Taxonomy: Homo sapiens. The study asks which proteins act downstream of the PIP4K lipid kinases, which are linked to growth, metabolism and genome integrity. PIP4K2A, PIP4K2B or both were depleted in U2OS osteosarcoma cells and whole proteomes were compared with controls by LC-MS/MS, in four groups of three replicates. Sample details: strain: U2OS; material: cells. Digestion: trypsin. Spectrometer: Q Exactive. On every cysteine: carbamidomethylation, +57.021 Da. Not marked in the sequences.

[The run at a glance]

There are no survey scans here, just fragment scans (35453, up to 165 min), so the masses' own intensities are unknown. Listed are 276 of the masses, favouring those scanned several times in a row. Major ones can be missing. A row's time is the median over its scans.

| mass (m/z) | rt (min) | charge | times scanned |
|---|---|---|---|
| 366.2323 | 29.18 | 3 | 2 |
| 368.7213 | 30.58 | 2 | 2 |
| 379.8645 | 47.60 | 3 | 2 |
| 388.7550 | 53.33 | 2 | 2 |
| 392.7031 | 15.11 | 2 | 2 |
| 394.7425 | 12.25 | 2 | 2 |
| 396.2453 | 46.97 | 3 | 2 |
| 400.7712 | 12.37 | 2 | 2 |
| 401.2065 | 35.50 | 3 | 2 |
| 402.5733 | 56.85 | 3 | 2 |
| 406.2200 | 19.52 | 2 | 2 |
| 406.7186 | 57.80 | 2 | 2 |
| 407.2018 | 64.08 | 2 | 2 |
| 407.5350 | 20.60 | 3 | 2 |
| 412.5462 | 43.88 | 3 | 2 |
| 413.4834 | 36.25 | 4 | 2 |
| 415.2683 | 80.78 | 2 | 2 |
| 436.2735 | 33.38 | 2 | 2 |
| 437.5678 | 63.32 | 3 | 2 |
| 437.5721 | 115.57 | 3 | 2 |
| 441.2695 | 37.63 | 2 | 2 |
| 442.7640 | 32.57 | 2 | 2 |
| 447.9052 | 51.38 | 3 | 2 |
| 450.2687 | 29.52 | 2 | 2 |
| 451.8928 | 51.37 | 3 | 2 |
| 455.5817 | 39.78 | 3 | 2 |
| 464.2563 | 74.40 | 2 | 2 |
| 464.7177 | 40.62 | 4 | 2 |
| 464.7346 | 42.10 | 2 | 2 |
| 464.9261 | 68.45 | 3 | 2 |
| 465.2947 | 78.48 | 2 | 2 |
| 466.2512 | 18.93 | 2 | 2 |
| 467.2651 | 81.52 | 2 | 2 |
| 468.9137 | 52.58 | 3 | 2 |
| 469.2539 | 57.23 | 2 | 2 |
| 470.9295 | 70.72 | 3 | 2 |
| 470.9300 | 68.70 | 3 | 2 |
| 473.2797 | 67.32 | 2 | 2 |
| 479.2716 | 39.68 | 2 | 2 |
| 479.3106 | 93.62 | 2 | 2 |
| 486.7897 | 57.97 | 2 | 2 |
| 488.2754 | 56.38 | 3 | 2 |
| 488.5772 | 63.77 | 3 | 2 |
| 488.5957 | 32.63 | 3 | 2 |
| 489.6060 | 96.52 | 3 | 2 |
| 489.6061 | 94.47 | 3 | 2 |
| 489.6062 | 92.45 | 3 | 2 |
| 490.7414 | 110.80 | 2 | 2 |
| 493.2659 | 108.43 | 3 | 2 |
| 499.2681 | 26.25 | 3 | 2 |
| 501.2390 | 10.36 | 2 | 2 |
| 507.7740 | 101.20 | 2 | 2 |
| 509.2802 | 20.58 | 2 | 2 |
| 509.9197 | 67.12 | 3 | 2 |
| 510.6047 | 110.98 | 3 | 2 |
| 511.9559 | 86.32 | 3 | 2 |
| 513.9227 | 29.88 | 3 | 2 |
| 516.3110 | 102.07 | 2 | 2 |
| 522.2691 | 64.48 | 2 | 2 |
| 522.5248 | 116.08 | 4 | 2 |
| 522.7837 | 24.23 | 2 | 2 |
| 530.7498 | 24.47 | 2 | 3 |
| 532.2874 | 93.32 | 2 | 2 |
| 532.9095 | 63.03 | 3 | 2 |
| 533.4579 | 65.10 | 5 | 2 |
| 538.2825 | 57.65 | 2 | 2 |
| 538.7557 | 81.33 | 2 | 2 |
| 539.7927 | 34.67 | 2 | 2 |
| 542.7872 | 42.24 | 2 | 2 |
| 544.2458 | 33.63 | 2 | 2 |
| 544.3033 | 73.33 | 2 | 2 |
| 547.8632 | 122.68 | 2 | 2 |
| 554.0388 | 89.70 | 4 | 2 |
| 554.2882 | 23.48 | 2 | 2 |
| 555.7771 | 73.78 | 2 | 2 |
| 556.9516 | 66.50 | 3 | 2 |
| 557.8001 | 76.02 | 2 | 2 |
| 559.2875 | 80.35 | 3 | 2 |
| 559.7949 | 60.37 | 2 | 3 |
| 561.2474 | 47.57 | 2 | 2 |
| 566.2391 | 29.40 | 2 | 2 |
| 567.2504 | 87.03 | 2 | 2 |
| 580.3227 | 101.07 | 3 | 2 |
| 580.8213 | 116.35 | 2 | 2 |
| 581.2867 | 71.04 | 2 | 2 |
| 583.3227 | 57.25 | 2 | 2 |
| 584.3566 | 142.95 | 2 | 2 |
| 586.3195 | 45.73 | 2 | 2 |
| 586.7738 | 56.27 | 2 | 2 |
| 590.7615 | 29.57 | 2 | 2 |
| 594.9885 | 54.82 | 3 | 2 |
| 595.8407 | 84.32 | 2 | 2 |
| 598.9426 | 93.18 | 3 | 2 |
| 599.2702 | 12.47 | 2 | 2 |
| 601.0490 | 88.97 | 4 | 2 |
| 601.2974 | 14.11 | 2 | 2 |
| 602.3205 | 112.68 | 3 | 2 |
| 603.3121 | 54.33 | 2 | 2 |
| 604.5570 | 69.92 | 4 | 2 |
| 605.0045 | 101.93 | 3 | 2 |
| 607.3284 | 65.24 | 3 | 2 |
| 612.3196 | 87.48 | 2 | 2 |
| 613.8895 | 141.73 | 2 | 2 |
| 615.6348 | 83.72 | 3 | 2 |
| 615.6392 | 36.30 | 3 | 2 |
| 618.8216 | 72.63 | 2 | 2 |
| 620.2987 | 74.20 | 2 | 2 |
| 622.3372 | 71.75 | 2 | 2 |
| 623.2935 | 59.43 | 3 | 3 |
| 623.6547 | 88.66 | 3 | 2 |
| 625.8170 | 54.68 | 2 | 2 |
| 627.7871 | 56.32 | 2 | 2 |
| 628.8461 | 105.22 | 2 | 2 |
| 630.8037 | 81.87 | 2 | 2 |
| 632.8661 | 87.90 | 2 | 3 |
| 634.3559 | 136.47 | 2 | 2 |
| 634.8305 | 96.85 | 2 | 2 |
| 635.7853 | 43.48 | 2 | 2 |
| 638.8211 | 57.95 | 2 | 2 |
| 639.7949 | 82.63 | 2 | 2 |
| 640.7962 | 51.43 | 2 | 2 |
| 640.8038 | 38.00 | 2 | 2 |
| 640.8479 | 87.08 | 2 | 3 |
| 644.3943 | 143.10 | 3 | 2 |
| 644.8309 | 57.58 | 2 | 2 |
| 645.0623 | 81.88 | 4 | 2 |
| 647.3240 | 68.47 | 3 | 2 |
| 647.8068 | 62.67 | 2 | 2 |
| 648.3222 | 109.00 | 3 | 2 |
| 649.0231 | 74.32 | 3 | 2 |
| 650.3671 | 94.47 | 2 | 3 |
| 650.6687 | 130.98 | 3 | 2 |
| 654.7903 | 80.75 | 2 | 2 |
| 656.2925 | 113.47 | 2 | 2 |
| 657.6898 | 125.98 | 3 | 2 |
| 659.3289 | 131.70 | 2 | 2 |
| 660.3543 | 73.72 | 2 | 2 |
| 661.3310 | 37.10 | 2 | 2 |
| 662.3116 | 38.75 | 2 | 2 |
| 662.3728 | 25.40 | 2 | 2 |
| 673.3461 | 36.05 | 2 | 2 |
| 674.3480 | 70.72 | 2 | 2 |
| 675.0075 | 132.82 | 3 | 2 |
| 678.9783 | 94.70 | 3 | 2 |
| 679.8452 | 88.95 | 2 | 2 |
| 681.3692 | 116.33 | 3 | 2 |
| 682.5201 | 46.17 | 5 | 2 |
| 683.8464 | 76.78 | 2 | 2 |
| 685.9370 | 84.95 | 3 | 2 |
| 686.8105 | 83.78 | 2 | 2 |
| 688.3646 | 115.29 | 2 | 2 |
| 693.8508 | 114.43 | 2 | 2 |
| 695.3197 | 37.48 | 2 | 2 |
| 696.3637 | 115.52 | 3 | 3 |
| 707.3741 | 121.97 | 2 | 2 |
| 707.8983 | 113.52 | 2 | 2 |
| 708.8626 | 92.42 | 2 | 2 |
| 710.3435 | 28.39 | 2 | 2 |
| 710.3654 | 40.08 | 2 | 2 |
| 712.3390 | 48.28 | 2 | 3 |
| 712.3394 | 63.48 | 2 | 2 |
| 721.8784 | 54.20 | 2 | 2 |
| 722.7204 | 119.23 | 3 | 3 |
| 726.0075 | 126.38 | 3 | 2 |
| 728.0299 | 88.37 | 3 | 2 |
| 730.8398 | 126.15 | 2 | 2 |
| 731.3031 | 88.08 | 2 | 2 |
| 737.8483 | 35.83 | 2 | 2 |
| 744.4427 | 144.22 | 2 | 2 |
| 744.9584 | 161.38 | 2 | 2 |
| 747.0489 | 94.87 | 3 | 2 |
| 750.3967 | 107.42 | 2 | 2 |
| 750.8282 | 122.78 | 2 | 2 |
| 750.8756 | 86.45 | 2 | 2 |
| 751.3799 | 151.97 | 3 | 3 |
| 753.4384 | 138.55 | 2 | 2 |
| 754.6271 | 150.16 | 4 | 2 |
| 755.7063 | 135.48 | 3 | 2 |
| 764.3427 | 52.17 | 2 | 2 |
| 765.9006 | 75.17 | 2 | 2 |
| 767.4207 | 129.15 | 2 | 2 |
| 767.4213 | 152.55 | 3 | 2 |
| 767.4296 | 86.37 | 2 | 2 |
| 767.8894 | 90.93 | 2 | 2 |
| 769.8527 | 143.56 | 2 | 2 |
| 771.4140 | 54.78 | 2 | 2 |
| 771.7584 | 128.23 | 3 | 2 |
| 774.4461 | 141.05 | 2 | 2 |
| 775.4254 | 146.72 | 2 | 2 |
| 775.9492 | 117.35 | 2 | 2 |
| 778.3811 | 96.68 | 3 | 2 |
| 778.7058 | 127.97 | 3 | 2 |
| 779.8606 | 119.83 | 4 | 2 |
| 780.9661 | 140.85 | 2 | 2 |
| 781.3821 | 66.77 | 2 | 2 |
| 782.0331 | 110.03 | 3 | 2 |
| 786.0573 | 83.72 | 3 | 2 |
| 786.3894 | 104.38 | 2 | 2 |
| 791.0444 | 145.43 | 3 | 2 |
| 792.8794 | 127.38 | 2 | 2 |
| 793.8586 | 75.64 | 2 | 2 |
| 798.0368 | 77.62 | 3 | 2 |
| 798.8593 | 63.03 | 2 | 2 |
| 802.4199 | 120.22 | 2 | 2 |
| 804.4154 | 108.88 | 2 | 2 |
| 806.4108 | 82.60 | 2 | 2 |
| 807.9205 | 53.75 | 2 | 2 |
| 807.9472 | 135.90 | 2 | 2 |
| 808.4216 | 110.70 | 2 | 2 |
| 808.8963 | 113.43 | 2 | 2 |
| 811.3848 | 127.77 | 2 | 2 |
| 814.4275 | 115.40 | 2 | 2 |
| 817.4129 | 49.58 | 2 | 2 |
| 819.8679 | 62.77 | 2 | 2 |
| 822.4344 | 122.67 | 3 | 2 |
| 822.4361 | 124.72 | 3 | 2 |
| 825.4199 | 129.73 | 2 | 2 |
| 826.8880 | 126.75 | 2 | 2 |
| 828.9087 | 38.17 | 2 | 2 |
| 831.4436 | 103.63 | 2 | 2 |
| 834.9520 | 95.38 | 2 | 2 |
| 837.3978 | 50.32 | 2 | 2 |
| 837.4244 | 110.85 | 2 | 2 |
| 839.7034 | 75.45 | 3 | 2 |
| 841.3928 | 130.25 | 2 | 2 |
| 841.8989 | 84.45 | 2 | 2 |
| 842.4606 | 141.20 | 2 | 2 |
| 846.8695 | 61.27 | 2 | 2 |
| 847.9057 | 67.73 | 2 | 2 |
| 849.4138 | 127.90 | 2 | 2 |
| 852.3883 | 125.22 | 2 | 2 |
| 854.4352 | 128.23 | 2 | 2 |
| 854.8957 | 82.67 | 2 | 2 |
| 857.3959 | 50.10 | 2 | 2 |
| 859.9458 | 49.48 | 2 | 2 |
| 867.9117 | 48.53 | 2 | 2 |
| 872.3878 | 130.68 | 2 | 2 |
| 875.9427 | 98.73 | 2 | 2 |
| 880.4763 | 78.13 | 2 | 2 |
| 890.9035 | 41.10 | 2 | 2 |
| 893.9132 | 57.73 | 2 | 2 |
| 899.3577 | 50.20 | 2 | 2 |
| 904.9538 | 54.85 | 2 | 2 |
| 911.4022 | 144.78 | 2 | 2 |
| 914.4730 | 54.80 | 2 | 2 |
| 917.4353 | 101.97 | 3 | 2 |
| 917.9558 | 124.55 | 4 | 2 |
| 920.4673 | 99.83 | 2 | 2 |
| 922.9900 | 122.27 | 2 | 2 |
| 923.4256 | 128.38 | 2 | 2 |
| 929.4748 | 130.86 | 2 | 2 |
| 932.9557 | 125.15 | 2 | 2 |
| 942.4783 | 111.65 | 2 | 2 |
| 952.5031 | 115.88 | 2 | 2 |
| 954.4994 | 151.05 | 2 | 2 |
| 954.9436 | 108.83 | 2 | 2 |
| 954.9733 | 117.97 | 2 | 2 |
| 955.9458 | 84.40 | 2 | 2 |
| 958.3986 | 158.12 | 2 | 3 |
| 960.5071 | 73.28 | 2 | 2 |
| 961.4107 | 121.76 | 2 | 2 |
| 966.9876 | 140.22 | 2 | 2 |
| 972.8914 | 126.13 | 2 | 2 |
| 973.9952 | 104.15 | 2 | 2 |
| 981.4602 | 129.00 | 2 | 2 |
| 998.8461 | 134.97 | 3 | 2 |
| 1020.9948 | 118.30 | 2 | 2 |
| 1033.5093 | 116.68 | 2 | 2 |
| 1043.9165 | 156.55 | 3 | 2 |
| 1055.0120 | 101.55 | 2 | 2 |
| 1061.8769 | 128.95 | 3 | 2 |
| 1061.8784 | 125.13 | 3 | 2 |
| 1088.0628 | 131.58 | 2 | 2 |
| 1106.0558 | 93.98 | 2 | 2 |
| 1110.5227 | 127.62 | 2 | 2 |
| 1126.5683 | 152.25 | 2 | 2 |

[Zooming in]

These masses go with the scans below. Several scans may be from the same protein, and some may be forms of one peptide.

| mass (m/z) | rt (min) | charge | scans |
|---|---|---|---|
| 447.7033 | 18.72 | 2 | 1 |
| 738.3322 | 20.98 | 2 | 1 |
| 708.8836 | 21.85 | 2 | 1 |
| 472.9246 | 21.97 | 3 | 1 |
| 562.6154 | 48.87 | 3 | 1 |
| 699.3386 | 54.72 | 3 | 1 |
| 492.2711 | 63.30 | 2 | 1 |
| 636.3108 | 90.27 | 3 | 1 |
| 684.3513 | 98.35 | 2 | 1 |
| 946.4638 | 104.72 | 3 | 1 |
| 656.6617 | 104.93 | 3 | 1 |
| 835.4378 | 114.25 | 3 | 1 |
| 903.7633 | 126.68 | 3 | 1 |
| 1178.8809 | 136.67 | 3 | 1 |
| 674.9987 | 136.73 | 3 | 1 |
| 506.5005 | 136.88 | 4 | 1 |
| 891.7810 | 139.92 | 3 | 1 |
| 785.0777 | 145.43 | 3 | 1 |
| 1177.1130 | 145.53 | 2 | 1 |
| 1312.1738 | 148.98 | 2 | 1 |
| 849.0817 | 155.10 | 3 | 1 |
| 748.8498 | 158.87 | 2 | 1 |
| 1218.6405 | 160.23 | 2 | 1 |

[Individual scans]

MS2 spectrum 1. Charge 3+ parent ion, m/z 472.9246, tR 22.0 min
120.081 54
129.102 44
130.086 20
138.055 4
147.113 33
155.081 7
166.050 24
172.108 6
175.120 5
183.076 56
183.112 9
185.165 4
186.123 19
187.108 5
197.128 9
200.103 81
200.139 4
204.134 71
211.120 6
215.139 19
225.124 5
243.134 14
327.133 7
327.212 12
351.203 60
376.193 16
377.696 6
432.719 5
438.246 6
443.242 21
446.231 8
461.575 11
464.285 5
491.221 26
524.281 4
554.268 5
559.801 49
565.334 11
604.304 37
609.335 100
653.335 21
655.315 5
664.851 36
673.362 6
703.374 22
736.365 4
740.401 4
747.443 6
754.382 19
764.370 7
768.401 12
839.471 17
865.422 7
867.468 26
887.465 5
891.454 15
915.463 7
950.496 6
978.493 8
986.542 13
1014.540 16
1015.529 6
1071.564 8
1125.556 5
Suggested sequence: AQVARPGGDTIFGK
Confidence in the match: almost certain
Fragment assignments:
mz,ion
147.113,y(1)
204.134,y(2)
351.203,y(3)
464.285,y(4)
565.334,y(5)
891.454,y(9)
446.231,y(9) 2+
524.281,y(10) 2+
559.801,y(11) 2+
609.335,y(12) 2+
673.362,y(13) 2+
200.103,b(2)
129.102,y(1)-H2O
130.086,y(1)-NH3
186.123,y(2)-H2O
187.108,y(2)-NH3
664.851,y(13)-NH3 2+
183.076,b(2)-NH3
172.108,a(2)
155.081,internal-PG
197.128,internal-TI-H2O
215.139,internal-TI
327.212,internal-VAR
120.081,F immonium

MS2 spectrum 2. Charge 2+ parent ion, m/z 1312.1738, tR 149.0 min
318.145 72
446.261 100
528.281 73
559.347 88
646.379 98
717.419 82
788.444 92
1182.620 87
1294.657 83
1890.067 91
Suggested sequence: GMAPYGPLAASSLLSQQYAASLGLEK
Confidence in the match: highly likely
Fragment assignments:
mz,ion
446.261,y(4)
559.347,y(5)
646.379,y(6)
717.419,y(7)
788.444,y(8)
1294.657,y(12)
1182.620,y(23) 2+
318.145,internal-PYG
528.281,internal-PYGPL

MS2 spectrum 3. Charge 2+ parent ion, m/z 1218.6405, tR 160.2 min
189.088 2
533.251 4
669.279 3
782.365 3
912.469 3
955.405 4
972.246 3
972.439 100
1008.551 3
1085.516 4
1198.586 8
Suggested sequence: ADTNLGNILLNVLIPPNMPCTR
Confidence in the match: about even
Fragment assignments:
mz,ion
533.251,y(4)
972.439,y(8)
1085.516,y(9)
1198.586,y(10)
912.469,b(9)
955.405,y(8)-NH3
669.279,b(7)-NH3
782.365,b(8)-NH3
1008.551,b(10)-NH3

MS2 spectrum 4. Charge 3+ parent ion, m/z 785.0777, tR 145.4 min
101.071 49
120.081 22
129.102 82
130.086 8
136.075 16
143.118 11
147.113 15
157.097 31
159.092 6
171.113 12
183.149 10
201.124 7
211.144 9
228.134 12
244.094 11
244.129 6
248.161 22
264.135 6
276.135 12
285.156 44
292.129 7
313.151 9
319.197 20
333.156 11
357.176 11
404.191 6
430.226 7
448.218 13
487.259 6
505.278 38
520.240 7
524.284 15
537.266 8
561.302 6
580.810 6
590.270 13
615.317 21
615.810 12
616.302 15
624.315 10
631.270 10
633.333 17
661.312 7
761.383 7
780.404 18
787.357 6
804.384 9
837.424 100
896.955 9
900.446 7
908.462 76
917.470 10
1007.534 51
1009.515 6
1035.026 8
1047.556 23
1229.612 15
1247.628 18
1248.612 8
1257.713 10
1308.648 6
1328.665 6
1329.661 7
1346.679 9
Suggested sequence: GVQYLNEIKDSVVAGFQWATK
Confidence in the match: almost certain
Fragment assignments:
mz,ion
147.113,y(1)
248.161,y(2)
319.197,y(3)
505.278,y(4)
633.333,y(5)
780.404,y(6)
837.424,y(7)
908.462,y(8)
1007.534,y(9)
1308.648,y(12)
896.955,y(16) 2+
1035.026,y(18) 2+
157.097,b(2)
285.156,b(3)
448.218,b(4)
561.302,b(5)
804.384,b(7)
917.470,b(8)
580.810,b(10) 2+
1247.628,b(11)
624.315,b(11) 2+
1346.679,b(12)
130.086,y(1)-NH3
487.259,y(4)-H2O
615.317,y(5)-H2O
616.302,y(5)-NH3
787.357,b(7)-NH3
900.446,b(8)-NH3
1229.612,b(11)-H2O
615.810,b(11)-NH3 2+
1328.665,b(12)-H2O
1329.661,b(12)-NH3
1009.515,b(18)-NH3 2+
129.102,a(2)
143.118,internal-VA-CO
171.113,internal-VA
228.134,internal-VQ
244.094,internal-NE
244.129,internal-KD
264.135,internal-QY-CO
276.135,internal-FQ
292.129,internal-QY
333.156,internal-GFQ
357.176,internal-LNE
404.191,internal-AGFQ
430.226,internal-KDSV
520.240,internal-YLNE
101.071,Q immonium
120.081,F immonium
136.075,Y immonium
159.092,W immonium

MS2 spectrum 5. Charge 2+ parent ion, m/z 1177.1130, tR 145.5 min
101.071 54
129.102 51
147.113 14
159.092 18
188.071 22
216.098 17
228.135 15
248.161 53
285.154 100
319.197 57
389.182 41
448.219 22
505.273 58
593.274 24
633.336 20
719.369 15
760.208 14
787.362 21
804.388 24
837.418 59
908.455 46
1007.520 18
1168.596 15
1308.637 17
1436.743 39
Same neutral mass as scan 4, at another charge and at about the same time. Shared peaks include that scan's y(2), y(3), y(4), y(5), y(7), y(8), y(9) and y(12).
Suggested sequence: GVQYLNEIKDSVVAGFQWATK
Confidence in the match: almost certain
Fragment assignments:
mz,ion
147.113,y(1)
248.161,y(2)
319.197,y(3)
505.273,y(4)
633.336,y(5)
837.418,y(7)
908.455,y(8)
1007.520,y(9)
1308.637,y(12)
1436.743,y(13)
285.154,b(3)
448.219,b(4)
804.388,b(7)
787.362,b(7)-NH3
129.102,a(2)
1168.596,p-NH3 2+
228.135,internal-VQ
101.071,Q immonium
159.092,W immonium

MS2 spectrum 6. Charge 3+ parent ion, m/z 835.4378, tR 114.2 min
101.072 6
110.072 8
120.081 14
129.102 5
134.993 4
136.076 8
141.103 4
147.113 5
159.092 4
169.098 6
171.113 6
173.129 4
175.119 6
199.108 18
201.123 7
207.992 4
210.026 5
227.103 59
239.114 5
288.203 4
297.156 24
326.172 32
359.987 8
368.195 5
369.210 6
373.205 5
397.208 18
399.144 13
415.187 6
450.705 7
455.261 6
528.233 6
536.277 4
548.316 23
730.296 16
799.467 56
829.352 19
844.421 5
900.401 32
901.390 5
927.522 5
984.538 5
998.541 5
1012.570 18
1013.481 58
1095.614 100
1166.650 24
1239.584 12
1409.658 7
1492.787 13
Suggested sequence: THCPYAVALPEVAPAQPLTEALR
Confidence in the match: almost certain
Fragment assignments:
mz,ion
175.119,y(1)
288.203,y(2)
799.467,y(7)
927.522,y(8)
1095.614,y(10)
548.316,y(10) 2+
1166.650,y(11)
239.114,b(2)
399.144,b(3)
730.296,b(6)
415.187,b(7) 2+
900.401,b(8)
450.705,b(8) 2+
1013.481,b(9)
1239.584,b(11)
455.261,y(8)-H2O 2+
844.421,b(16)-H2O 2+
141.103,internal-AP-CO
169.098,internal-AP
171.113,internal-AV
199.108,internal-PE-CO
227.103,internal-PE
297.156,internal-PAQ
326.172,internal-PEV
368.195,internal-APAQ
397.208,internal-PEVA
101.072,Q immonium
110.072,H immonium
136.076,Y immonium

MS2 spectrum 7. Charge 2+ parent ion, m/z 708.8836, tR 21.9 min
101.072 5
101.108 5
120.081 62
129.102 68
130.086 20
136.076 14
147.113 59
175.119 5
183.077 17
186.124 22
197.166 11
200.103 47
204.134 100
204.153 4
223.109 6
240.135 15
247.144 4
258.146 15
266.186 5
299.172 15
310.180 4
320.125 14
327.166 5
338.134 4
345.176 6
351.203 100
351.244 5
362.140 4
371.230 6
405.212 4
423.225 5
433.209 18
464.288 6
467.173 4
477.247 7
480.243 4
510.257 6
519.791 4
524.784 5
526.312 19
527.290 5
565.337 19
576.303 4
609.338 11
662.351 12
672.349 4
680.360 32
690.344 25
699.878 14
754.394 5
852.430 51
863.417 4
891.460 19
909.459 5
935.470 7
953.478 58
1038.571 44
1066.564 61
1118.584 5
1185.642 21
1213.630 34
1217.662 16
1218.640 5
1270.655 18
The same neutral mass as scan 1, at another charge and at about the same time. Shared peaks include that scan's b(2), y(1), y(2), y(3), y(4), y(5), y(9) and y(12) 2+.
Suggested sequence: AQVARPGGDTIFGK
Confidence in the match: almost certain
Fragment assignments:
mz,ion
147.113,y(1)
204.134,y(2)
351.203,y(3)
464.288,y(4)
565.337,y(5)
680.360,y(6)
891.460,y(9)
1118.584,y(11)
1217.662,y(12)
609.338,y(12) 2+
200.103,b(2)
299.172,b(3)
526.312,b(5)
852.430,b(9)
953.478,b(10)
477.247,b(10) 2+
1066.564,b(11)
1213.630,b(12)
1270.655,b(13)
129.102,y(1)-H2O
130.086,y(1)-NH3
186.124,y(2)-H2O
662.351,y(6)-H2O
183.077,b(2)-NH3
935.470,b(10)-H2O
524.784,b(11)-H2O 2+
1038.571,a(11)
1185.642,a(12)
699.878,p-H2O 2+
101.072,Q immonium
101.108,K immonium
120.081,F immonium

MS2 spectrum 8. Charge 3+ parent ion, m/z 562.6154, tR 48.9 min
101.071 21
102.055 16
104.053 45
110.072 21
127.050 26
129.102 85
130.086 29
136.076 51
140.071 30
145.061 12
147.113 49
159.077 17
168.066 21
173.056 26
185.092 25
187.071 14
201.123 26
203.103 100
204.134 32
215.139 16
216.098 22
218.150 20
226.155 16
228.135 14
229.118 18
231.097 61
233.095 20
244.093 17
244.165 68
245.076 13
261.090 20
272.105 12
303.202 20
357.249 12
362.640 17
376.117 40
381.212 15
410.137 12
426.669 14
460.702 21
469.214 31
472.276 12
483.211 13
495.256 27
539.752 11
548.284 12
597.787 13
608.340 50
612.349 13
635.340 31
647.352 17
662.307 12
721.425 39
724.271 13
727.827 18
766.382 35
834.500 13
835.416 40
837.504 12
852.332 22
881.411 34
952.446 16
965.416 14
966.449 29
Suggested sequence: QVIVNDCHLPESFK
Confidence in the match: more likely than not
Fragment assignments:
mz,ion
147.113,y(1)
381.212,y(3)
228.135,b(2)
966.449,b(8)
129.102,y(1)-H2O
130.086,y(1)-NH3
101.071,a(1)
102.055,E immonium
110.072,H immonium

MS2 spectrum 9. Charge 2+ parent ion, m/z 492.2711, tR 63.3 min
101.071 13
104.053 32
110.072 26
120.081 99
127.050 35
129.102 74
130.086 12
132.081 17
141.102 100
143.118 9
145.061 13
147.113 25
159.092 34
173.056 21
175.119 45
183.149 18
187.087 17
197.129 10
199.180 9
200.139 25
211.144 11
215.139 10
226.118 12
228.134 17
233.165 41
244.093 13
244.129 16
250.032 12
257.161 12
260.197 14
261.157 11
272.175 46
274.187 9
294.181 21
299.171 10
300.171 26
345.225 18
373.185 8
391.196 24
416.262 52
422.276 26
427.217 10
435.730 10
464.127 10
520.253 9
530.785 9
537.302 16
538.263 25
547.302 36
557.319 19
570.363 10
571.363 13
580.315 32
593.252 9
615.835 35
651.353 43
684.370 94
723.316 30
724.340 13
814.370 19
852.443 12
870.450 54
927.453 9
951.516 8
Suggested sequence: IWFDKFK
Confidence in the match: almost certain
Fragment assignments:
mz,ion
147.113,y(1)
294.181,y(2)
422.276,y(3)
537.302,y(4)
684.370,y(5)
870.450,y(6)
435.730,y(6) 2+
300.171,b(2)
129.102,y(1)-H2O
130.086,y(1)-NH3
852.443,y(6)-H2O
427.217,y(6)-NH3 2+
272.175,a(2)
391.196,internal-FDK
538.263,internal-FDKF
120.081,F immonium
159.092,W immonium

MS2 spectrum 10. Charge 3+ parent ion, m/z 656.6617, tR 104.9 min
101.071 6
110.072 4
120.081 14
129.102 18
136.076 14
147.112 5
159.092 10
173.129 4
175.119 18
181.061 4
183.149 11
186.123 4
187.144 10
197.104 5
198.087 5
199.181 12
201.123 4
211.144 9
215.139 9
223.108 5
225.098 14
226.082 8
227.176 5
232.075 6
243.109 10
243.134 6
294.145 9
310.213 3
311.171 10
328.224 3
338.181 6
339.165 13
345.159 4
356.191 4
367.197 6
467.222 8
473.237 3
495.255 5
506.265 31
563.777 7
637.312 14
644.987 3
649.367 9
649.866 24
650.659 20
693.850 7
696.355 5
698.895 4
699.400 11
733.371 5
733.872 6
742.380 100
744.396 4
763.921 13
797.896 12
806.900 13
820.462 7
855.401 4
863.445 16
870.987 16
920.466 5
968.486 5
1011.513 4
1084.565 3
Suggested sequence: QNLEPLFDSYTSELRR
Confidence in the match: highly likely
Fragment assignments:
mz,ion
175.119,y(1)
1011.513,y(8)
506.265,y(8) 2+
563.777,y(9) 2+
637.312,y(10) 2+
693.850,y(11) 2+
742.380,y(12) 2+
806.900,y(13) 2+
863.445,y(14) 2+
920.466,y(15) 2+
243.109,b(2)
356.191,b(3)
744.396,y(6)-NH3
733.371,y(12)-H2O 2+
733.872,y(12)-NH3 2+
797.896,y(13)-H2O 2+
225.098,b(2)-H2O
226.082,b(2)-NH3
338.181,b(3)-H2O
339.165,b(3)-NH3
467.222,b(4)-H2O
101.071,a(1)
650.659,p-H2O 3+
183.149,internal-PL-CO
211.144,internal-PL
215.139,internal-LE-CO
243.134,internal-LE
473.237,internal-PLFD
120.081,F immonium
136.076,Y immonium

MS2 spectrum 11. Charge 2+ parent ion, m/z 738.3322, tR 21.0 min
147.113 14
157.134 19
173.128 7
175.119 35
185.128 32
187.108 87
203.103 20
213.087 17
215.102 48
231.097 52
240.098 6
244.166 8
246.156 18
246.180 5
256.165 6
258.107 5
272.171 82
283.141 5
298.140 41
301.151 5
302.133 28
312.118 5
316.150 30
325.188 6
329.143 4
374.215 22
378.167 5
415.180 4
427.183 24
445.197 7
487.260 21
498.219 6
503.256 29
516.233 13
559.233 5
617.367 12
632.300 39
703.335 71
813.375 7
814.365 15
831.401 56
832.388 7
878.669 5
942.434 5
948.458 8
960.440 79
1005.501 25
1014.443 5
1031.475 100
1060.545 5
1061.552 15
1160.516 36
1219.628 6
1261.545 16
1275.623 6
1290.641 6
Suggested sequence: DVTEAEQAEEQAR
Confidence in the match: almost certain
Fragment assignments:
mz,ion
175.119,y(1)
246.156,y(2)
374.215,y(3)
503.256,y(4)
632.300,y(5)
703.335,y(6)
831.401,y(7)
960.440,y(8)
1031.475,y(9)
1160.516,y(10)
215.102,b(2)
316.150,b(3)
445.197,b(4)
516.233,b(5)
814.365,y(7)-NH3
942.434,y(8)-H2O
1014.443,y(9)-NH3
298.140,b(3)-H2O
427.183,b(4)-H2O
498.219,b(5)-H2O
187.108,a(2)
203.103,internal-TE-CO
213.087,internal-TE-H2O
231.097,internal-TE
240.098,internal-EQ-H2O
258.107,internal-EQ
302.133,internal-TEA
329.143,internal-AEQ

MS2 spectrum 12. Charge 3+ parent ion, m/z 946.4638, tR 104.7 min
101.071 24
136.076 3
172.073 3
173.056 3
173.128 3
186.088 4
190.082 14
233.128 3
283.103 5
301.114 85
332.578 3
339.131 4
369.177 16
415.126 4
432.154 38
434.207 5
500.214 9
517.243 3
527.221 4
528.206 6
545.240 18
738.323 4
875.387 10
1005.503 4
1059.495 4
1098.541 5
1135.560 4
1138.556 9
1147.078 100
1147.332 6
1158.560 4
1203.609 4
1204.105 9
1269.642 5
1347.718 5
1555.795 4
Suggested sequence: DGQMLPGEDEPLHALVTANTMENVKK
Confidence in the match: highly likely
Fragment assignments:
mz,ion
1135.560,y(10)
1347.718,y(12)
1555.795,y(14)
1005.503,y(18) 2+
1098.541,y(20) 2+
1147.078,y(21) 2+
1203.609,y(22) 2+
173.056,b(2)
301.114,b(3)
432.154,b(4)
545.240,b(5)
1138.556,y(21)-NH3 2+
283.103,b(3)-H2O
415.126,b(4)-NH3
527.221,b(5)-H2O
528.206,b(5)-NH3
517.243,a(5)
186.088,internal-GQ
101.071,Q immonium
1204.105,y(22) 2+ 13C

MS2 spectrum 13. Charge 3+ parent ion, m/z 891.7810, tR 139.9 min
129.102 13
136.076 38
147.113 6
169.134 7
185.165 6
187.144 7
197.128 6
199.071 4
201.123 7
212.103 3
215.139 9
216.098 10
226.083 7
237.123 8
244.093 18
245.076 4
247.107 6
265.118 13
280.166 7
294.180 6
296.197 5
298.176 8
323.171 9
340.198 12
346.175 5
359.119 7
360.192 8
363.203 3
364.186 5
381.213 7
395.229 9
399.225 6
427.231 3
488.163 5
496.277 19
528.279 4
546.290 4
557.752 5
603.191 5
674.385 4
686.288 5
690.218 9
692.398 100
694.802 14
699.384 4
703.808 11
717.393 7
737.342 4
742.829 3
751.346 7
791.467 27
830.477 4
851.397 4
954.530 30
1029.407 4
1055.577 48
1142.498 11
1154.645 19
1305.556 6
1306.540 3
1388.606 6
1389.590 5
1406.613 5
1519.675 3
Suggested sequence: NEDEDSPNKLYTLVTYVPVTTFK
Confidence in the match: almost certain
Fragment assignments:
mz,ion
147.113,y(1)
294.180,y(2)
395.229,y(3)
496.277,y(4)
298.176,y(5) 2+
692.398,y(6)
791.467,y(7)
954.530,y(8)
1055.577,y(9)
1154.645,y(10)
244.093,b(2)
359.119,b(3)
488.163,b(4)
603.191,b(5)
690.218,b(6)
1029.407,b(9)
1142.498,b(10)
1305.556,b(11)
1406.613,b(12)
703.808,b(12) 2+
129.102,y(1)-H2O
674.385,y(6)-H2O
226.083,b(2)-H2O
1388.606,b(12)-H2O
1389.590,b(12)-NH3
694.802,b(12)-H2O 2+
751.346,b(13)-H2O 2+
851.397,b(15)-H2O 2+
216.098,a(2)
169.134,internal-VP-CO
187.144,internal-TL-CO
197.128,internal-VP
201.123,internal-VT
212.103,internal-PN
215.139,internal-TL
237.123,internal-YT-CO
245.076,internal-ED
247.107,internal-YT-H2O
265.118,internal-YT
296.197,internal-VPV
340.198,internal-PNK
346.175,internal-VTY-H2O
360.192,internal-YVP
364.186,internal-VTY
399.225,internal-PVTT
427.231,internal-SPNK
546.290,internal-PVTTF
717.393,internal-PNKLYT
136.076,Y immonium

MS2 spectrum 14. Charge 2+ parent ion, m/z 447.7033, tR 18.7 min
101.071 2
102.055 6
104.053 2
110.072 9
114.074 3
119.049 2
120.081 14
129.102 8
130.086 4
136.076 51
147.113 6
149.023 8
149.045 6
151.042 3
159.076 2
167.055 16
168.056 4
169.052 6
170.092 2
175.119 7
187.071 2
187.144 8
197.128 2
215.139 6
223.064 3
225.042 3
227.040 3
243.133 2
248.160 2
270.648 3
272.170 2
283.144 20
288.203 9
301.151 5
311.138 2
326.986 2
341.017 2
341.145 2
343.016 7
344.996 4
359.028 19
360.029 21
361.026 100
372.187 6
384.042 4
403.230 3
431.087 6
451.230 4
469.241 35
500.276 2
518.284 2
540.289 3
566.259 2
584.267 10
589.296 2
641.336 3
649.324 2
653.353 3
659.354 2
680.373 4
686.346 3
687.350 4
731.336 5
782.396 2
Suggested sequence: YFDPAN(-17.03)GK
Confidence in the match: more likely than not
Fragment assignments:
mz,ion
147.113,y(1)
301.151,y(3)
372.187,y(4)
469.241,y(5)
584.267,y(6)
731.336,y(7)
311.138,b(2)
129.102,y(1)-H2O
130.086,y(1)-NH3
566.259,y(6)-H2O
283.144,a(2)
120.081,F immonium
136.076,Y immonium

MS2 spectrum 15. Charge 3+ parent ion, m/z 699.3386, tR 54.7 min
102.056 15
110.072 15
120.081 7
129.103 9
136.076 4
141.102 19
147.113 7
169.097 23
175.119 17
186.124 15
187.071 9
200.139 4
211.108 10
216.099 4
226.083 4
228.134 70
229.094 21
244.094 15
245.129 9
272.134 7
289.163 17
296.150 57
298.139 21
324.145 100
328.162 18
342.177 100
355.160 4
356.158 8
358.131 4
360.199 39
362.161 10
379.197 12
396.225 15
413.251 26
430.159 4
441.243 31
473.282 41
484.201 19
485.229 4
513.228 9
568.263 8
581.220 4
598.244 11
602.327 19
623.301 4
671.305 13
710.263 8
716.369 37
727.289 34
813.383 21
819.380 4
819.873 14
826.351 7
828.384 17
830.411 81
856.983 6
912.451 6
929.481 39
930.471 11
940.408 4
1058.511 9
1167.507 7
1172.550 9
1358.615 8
Suggested sequence: INNVPAEGENEVNNELANR
Confidence in the match: almost certain
Fragment assignments:
mz,ion
175.119,y(1)
289.163,y(2)
360.199,y(3)
473.282,y(4)
602.327,y(5)
716.369,y(6)
830.411,y(7)
929.481,y(8)
1058.511,y(9)
1358.615,y(12)
828.384,y(15) 2+
228.134,b(2)
342.177,b(3)
441.243,b(4)
272.134,y(2)-NH3
813.383,y(7)-NH3
912.451,y(8)-NH3
671.305,y(12)-NH3 2+
819.380,y(15)-H2O 2+
819.873,y(15)-NH3 2+
211.108,b(2)-NH3
200.139,a(2)
413.251,a(4)
141.102,internal-PA-CO
169.097,internal-PA
187.071,internal-EG
216.099,internal-EN-CO
226.083,internal-EN-H2O
229.094,internal-NN
244.094,internal-EN
298.139,internal-PAE
328.162,internal-NNV
355.160,internal-PAEG
430.159,internal-EGEN
484.201,internal-PAEGE
598.244,internal-PAEGEN
102.056,E immonium

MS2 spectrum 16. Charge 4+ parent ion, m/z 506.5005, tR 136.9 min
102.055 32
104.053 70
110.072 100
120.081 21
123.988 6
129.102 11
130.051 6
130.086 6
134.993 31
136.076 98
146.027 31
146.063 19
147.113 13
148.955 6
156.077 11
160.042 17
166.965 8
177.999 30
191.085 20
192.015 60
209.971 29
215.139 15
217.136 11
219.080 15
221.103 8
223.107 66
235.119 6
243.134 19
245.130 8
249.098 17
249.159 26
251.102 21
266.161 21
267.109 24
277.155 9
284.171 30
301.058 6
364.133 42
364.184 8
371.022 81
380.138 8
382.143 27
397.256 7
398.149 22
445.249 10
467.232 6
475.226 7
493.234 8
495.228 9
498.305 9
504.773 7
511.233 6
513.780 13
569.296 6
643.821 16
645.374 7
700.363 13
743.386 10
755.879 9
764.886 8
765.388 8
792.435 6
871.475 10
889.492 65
Suggested sequence: MSYLELMEHPFFTLHK
Confidence in the match: almost certain
Fragment assignments:
mz,ion
147.113,y(1)
284.171,y(2)
397.256,y(3)
498.305,y(4)
645.374,y(5)
792.435,y(6)
889.492,y(7)
445.249,y(7) 2+
513.780,y(8) 2+
643.821,y(10) 2+
700.363,y(11) 2+
764.886,y(12) 2+
219.080,b(2)
382.143,b(3)
495.228,b(4)
129.102,y(1)-H2O
130.086,y(1)-NH3
266.161,y(2)-H2O
871.475,y(7)-H2O
504.773,y(8)-H2O 2+
569.296,y(9)-H2O 2+
755.879,y(12)-H2O 2+
364.133,b(3)-H2O
191.085,a(2)
467.232,a(4)
215.139,internal-TL
217.136,internal-LM-CO
223.107,internal-SY-CO
235.119,internal-HP
243.134,internal-LE
245.130,internal-LM
249.098,internal-EH-H2O
249.159,internal-YL-CO
251.102,internal-SY
267.109,internal-EH
277.155,internal-YL
364.184,internal-SYL
380.138,internal-MEH-H2O
398.149,internal-MEH
511.233,internal-LMEH
743.386,internal-PFFTLH
102.055,E immonium
104.053,M immonium
110.072,H immonium
120.081,F immonium
136.076,Y immonium
765.388,y(12) 2+ 13C

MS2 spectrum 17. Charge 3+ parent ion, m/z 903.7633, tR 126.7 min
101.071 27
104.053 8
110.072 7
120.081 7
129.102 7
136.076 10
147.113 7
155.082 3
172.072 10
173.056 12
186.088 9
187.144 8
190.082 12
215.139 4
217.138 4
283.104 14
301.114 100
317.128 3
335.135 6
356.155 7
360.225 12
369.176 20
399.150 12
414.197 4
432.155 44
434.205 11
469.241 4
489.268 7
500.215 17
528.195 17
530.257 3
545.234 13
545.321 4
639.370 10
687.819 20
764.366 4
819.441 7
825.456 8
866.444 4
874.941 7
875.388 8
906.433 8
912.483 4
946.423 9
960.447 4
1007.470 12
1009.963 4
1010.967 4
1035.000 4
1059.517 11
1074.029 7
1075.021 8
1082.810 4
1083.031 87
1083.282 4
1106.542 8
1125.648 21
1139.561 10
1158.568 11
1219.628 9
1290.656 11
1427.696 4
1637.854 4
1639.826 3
Against scan 12, the neutral mass is about 128.10 Da lighter. The peaks in common include that scan's b(2), b(3), b(4) and b(5). Moved by the same mass, divided by the ion's charge: scan 12's y(10) to 1007.470 (y(9) here), y(12) to 1219.628 (y(11) here), y(21) 2+ to 1083.031 (y(20) 2+ here), y(22) 2+ to 1139.561 (y(21) 2+ here).
Suggested sequence: DGQMLPGEDEPLHALVTANTMENVK
Confidence in the match: almost certain
Fragment assignments:
mz,ion
147.113,y(1)
360.225,y(3)
489.268,y(4)
906.433,y(8)
1007.470,y(9)
1106.542,y(10)
1219.628,y(11)
1290.656,y(12)
1637.854,y(15)
819.441,y(15) 2+
1083.031,y(20) 2+
1139.561,y(21) 2+
173.056,b(2)
301.114,b(3)
432.155,b(4)
545.234,b(5)
129.102,y(1)-H2O
874.941,y(16)-H2O 2+
1074.029,y(20)-H2O 2+
283.104,b(3)-H2O
155.082,internal-PG
186.088,internal-GQ
317.128,internal-GQM
399.150,internal-PGED
528.195,internal-PGEDE
101.071,Q immonium
104.053,M immonium
110.072,H immonium

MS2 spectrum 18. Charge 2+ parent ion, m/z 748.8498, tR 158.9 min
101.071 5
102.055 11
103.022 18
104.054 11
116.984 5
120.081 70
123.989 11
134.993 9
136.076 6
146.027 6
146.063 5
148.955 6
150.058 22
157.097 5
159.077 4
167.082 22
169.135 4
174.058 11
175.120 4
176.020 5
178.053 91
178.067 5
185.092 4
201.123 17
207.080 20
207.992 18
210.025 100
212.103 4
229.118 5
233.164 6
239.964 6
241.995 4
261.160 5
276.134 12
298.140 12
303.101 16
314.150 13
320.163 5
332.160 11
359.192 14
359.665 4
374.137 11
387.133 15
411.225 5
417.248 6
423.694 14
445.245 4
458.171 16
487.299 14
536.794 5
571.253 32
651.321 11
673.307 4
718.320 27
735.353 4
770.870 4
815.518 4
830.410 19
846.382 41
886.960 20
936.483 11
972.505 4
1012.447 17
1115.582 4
Suggested sequence: CPEALFQPSFLGM
Confidence in the match: almost certain
Fragment assignments:
mz,ion
150.058,y(1)
207.080,y(2)
320.163,y(3)
651.321,y(6)
387.133,b(3)
458.171,b(4)
571.253,b(5)
718.320,b(6)
846.382,b(7)
1012.447,b(9)-H2O
298.140,internal-PEA
314.150,internal-PSF-H2O
332.160,internal-PSF
411.225,internal-PEAL
445.245,internal-PSFL
101.071,Q immonium
102.055,E immonium
104.054,M immonium
120.081,F immonium

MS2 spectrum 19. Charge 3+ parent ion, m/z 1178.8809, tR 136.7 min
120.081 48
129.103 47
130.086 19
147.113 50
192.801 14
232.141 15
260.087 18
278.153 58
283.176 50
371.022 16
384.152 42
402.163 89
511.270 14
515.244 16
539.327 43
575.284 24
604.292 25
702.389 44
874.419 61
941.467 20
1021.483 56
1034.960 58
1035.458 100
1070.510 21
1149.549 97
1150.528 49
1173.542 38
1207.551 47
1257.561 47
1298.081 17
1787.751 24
Suggested sequence: FRCPEALFQPSFLGMESCGIHETTFNSIMK
Confidence in the match: highly likely
Fragment assignments:
mz,ion
147.113,y(1)
278.153,y(2)
941.467,y(8)
1070.510,y(9)
604.292,y(10) 2+
1257.561,y(22) 2+
874.419,b(7)
1021.483,b(8)
1149.549,b(9)
575.284,b(9) 2+
129.103,y(1)-H2O
130.086,y(1)-NH3
120.081,F immonium

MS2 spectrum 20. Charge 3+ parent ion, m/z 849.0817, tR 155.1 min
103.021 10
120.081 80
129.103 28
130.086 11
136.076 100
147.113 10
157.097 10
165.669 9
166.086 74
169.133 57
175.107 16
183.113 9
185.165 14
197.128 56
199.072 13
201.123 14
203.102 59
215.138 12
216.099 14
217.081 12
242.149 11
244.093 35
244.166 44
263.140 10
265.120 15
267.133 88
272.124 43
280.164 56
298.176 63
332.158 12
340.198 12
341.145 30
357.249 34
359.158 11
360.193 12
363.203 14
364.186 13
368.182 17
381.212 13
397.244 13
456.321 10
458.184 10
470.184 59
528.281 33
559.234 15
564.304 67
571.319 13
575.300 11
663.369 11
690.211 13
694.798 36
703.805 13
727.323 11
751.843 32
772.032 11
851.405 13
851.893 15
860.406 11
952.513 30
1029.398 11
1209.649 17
Compared with scan 13, this peptide measures about 128.10 Da lighter. Recurring here: scan 13's b(2) and b(12) 2+. Moved by the same mass: scan 13's y(2) to 166.086 (y(1) here), y(3) to 267.133 (y(2) here), y(4) to 368.182 (y(3) here), y(6) to 564.304 (y(5) here), y(7) to 663.369 (y(6) here).
Suggested sequence: NEDEDSPNKLYTLVTYVPVTTF
Confidence in the match: highly likely
Fragment assignments:
mz,ion
166.086,y(1)
267.133,y(2)
368.182,y(3)
564.304,y(5)
663.369,y(6)
244.093,b(2)
703.805,b(12) 2+
860.406,b(15) 2+
694.798,b(12)-H2O 2+
851.405,b(15)-H2O 2+
851.893,b(15)-NH3 2+
216.099,a(2)
280.164,internal-PVT-H2O
298.176,internal-PVT
340.198,internal-PNK
360.193,internal-YVP
364.186,internal-VTY
397.244,internal-VPVT
120.081,F immonium
136.076,Y immonium

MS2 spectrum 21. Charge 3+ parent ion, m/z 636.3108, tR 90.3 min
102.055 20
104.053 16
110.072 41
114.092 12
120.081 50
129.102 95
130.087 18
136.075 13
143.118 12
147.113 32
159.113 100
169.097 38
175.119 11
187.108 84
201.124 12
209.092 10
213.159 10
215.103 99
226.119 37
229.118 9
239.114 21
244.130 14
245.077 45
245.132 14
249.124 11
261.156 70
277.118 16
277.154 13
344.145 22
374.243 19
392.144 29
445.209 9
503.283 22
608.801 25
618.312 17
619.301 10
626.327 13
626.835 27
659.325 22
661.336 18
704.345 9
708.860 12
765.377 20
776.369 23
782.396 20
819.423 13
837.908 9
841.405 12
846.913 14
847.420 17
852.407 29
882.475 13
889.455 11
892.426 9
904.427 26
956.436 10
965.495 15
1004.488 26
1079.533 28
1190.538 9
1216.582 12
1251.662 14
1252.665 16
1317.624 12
Suggested sequence: VDEFVTHNLSFDEINK
Confidence in the match: almost certain
Fragment assignments:
mz,ion
147.113,y(1)
261.156,y(2)
374.243,y(3)
503.283,y(4)
618.312,y(5)
765.377,y(6)
852.407,y(7)
965.495,y(8)
1079.533,y(9)
1216.582,y(10)
608.801,y(10) 2+
659.325,y(11) 2+
708.860,y(12) 2+
782.396,y(13) 2+
846.913,y(14) 2+
904.427,y(15) 2+
215.103,b(2)
344.145,b(3)
129.102,y(1)-H2O
130.087,y(1)-NH3
244.130,y(2)-NH3
837.908,y(14)-H2O 2+
187.108,a(2)
201.124,internal-VT
239.114,internal-TH
245.077,internal-DE
249.124,internal-EF-CO
277.118,internal-EF
392.144,internal-DEF
102.055,E immonium
110.072,H immonium
120.081,F immonium
847.420,y(14) 2+ 13C

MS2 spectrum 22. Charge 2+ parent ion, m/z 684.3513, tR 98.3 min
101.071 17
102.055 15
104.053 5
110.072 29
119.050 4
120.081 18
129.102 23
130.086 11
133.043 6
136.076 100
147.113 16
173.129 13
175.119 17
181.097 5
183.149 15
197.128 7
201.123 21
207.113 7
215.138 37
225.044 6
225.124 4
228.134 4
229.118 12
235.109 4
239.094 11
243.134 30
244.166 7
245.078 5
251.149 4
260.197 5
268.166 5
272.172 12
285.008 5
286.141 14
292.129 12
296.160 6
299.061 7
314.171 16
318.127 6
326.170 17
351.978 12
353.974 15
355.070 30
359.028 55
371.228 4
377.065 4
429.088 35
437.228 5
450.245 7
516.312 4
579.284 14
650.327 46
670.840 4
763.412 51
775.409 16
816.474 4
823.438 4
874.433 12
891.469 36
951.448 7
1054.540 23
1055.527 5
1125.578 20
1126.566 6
Suggested sequence: ELAYQIAEQFR
Confidence in the match: almost certain
Fragment assignments:
mz,ion
175.119,y(1)
450.245,y(3)
579.284,y(4)
650.327,y(5)
763.412,y(6)
891.469,y(7)
1054.540,y(8)
1125.578,y(9)
243.134,b(2)
314.171,b(3)
874.433,y(7)-NH3
437.228,y(7)-H2O 2+
225.124,b(2)-H2O
296.160,b(3)-H2O
102.055,a(1)
215.138,a(2)
207.113,internal-AY-CO
235.109,internal-AY
292.129,internal-YQ
101.071,Q immonium
120.081,F immonium
136.076,Y immonium

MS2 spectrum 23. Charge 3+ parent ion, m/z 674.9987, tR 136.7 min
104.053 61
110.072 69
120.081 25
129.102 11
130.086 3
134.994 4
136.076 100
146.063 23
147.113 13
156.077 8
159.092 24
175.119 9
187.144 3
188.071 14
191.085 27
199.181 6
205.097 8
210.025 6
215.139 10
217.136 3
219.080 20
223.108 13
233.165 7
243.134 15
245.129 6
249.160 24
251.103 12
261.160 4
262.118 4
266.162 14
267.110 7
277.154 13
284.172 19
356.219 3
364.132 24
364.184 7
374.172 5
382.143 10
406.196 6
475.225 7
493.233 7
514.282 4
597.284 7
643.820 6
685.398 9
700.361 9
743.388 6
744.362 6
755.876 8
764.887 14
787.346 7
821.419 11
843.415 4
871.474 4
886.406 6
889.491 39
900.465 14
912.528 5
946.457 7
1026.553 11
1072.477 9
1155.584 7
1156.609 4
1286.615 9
Same neutral mass as scan 16, at another charge and at about the same time. The peaks in common include scan 16's b(2), b(3), y(1), y(2), y(7), y(10) 2+, y(11) 2+ and y(12) 2+.
Suggested sequence: MSYLELMEHPFFTLHK
Confidence in the match: almost certain
Fragment assignments:
mz,ion
147.113,y(1)
284.172,y(2)
889.491,y(7)
1026.553,y(8)
1155.584,y(9)
1286.615,y(10)
643.820,y(10) 2+
700.361,y(11) 2+
764.887,y(12) 2+
821.419,y(13) 2+
946.457,y(15) 2+
219.080,b(2)
382.143,b(3)
129.102,y(1)-H2O
130.086,y(1)-NH3
266.162,y(2)-H2O
871.474,y(7)-H2O
755.876,y(12)-H2O 2+
364.132,b(3)-H2O
191.085,a(2)
187.144,internal-TL-CO
215.139,internal-TL
217.136,internal-LM-CO
223.108,internal-SY-CO
243.134,internal-LE
245.129,internal-LM
249.160,internal-YL-CO
251.103,internal-SY
267.110,internal-EH
277.154,internal-YL
356.219,internal-LEL
364.184,internal-SYL
374.172,internal-ELM
406.196,internal-YLE
743.388,internal-PFFTLH
104.053,M immonium
110.072,H immonium
120.081,F immonium
136.076,Y immonium

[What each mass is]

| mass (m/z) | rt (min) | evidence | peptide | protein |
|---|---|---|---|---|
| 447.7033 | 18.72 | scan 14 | YFDPAN(-17.03)GK (uncertain) | EEF2, if the peptide is right |
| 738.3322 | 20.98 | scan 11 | DVTEAEQAEEQAR | TBL3 |
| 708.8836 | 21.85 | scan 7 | AQVARPGGDTIFGK | HINT1 |
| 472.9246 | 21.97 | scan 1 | AQVARPGGDTIFGK | HINT1 |
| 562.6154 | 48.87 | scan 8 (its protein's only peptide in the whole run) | QVIVNDCHLPESFK (uncertain) | ZNF35, if the peptide is right (rests on one peptide) |
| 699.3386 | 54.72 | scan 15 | INNVPAEGENEVNNELANR | CYRIB |
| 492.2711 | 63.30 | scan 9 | IWFDKFK | EEF1D |
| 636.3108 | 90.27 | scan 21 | VDEFVTHNLSFDEINK | ADH5 |
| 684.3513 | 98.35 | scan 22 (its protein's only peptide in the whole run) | ELAYQIAEQFR | DDX49 (rests on one peptide) |
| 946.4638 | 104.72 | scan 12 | DGQMLPGEDEPLHALVTANTMENVKK | SF1 |
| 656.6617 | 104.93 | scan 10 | QNLEPLFDSYTSELRR | KRT75 (or a close relative), a contaminant |
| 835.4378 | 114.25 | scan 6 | THCPYAVALPEVAPAQPLTEALR | BRAT1 |
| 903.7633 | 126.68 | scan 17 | DGQMLPGEDEPLHALVTANTMENVK | SF1 |
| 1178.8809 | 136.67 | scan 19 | FRCPEALFQPSFLGMESCGIHETTFNSIMK | ACTG1 (or a close relative) |
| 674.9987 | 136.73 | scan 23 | MSYLELMEHPFFTLHK | MAP2K3 |
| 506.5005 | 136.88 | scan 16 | MSYLELMEHPFFTLHK | MAP2K3 |
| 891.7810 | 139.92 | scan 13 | NEDEDSPNKLYTLVTYVPVTTFK | RPL31 |
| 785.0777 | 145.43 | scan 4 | GVQYLNEIKDSVVAGFQWATK | EEF2 |
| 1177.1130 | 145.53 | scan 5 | GVQYLNEIKDSVVAGFQWATK | EEF2 |
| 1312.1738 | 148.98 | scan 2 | GMAPYGPLAASSLLSQQYAASLGLEK | a variant or close relative of LSM14B |
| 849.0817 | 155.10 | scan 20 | NEDEDSPNKLYTLVTYVPVTTF | RPL31 |
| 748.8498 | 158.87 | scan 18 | CPEALFQPSFLGM | ACTG1 (or a close relative) |
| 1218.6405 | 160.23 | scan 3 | ADTNLGNILLNVLIPPNMPCTR (uncertain) | NUP50, if the peptide is right |

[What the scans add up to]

- Scans 12 and 17: 2 peptides of Splicing factor 1 (SF1, Q15637). These scans cover residues 192-217 of its 639 residues.
- Scans 13 and 20: 2 peptides of Large ribosomal subunit protein eL31 (RPL31, P62899). These scans cover residues 93-115 of its 125 residues.
- Scans 18 and 19: 2 peptides of Actin, cytoplasmic 2 (ACTG1, P63261). These scans cover residues 255-284 of its 375 residues. Each could also come from a close relative.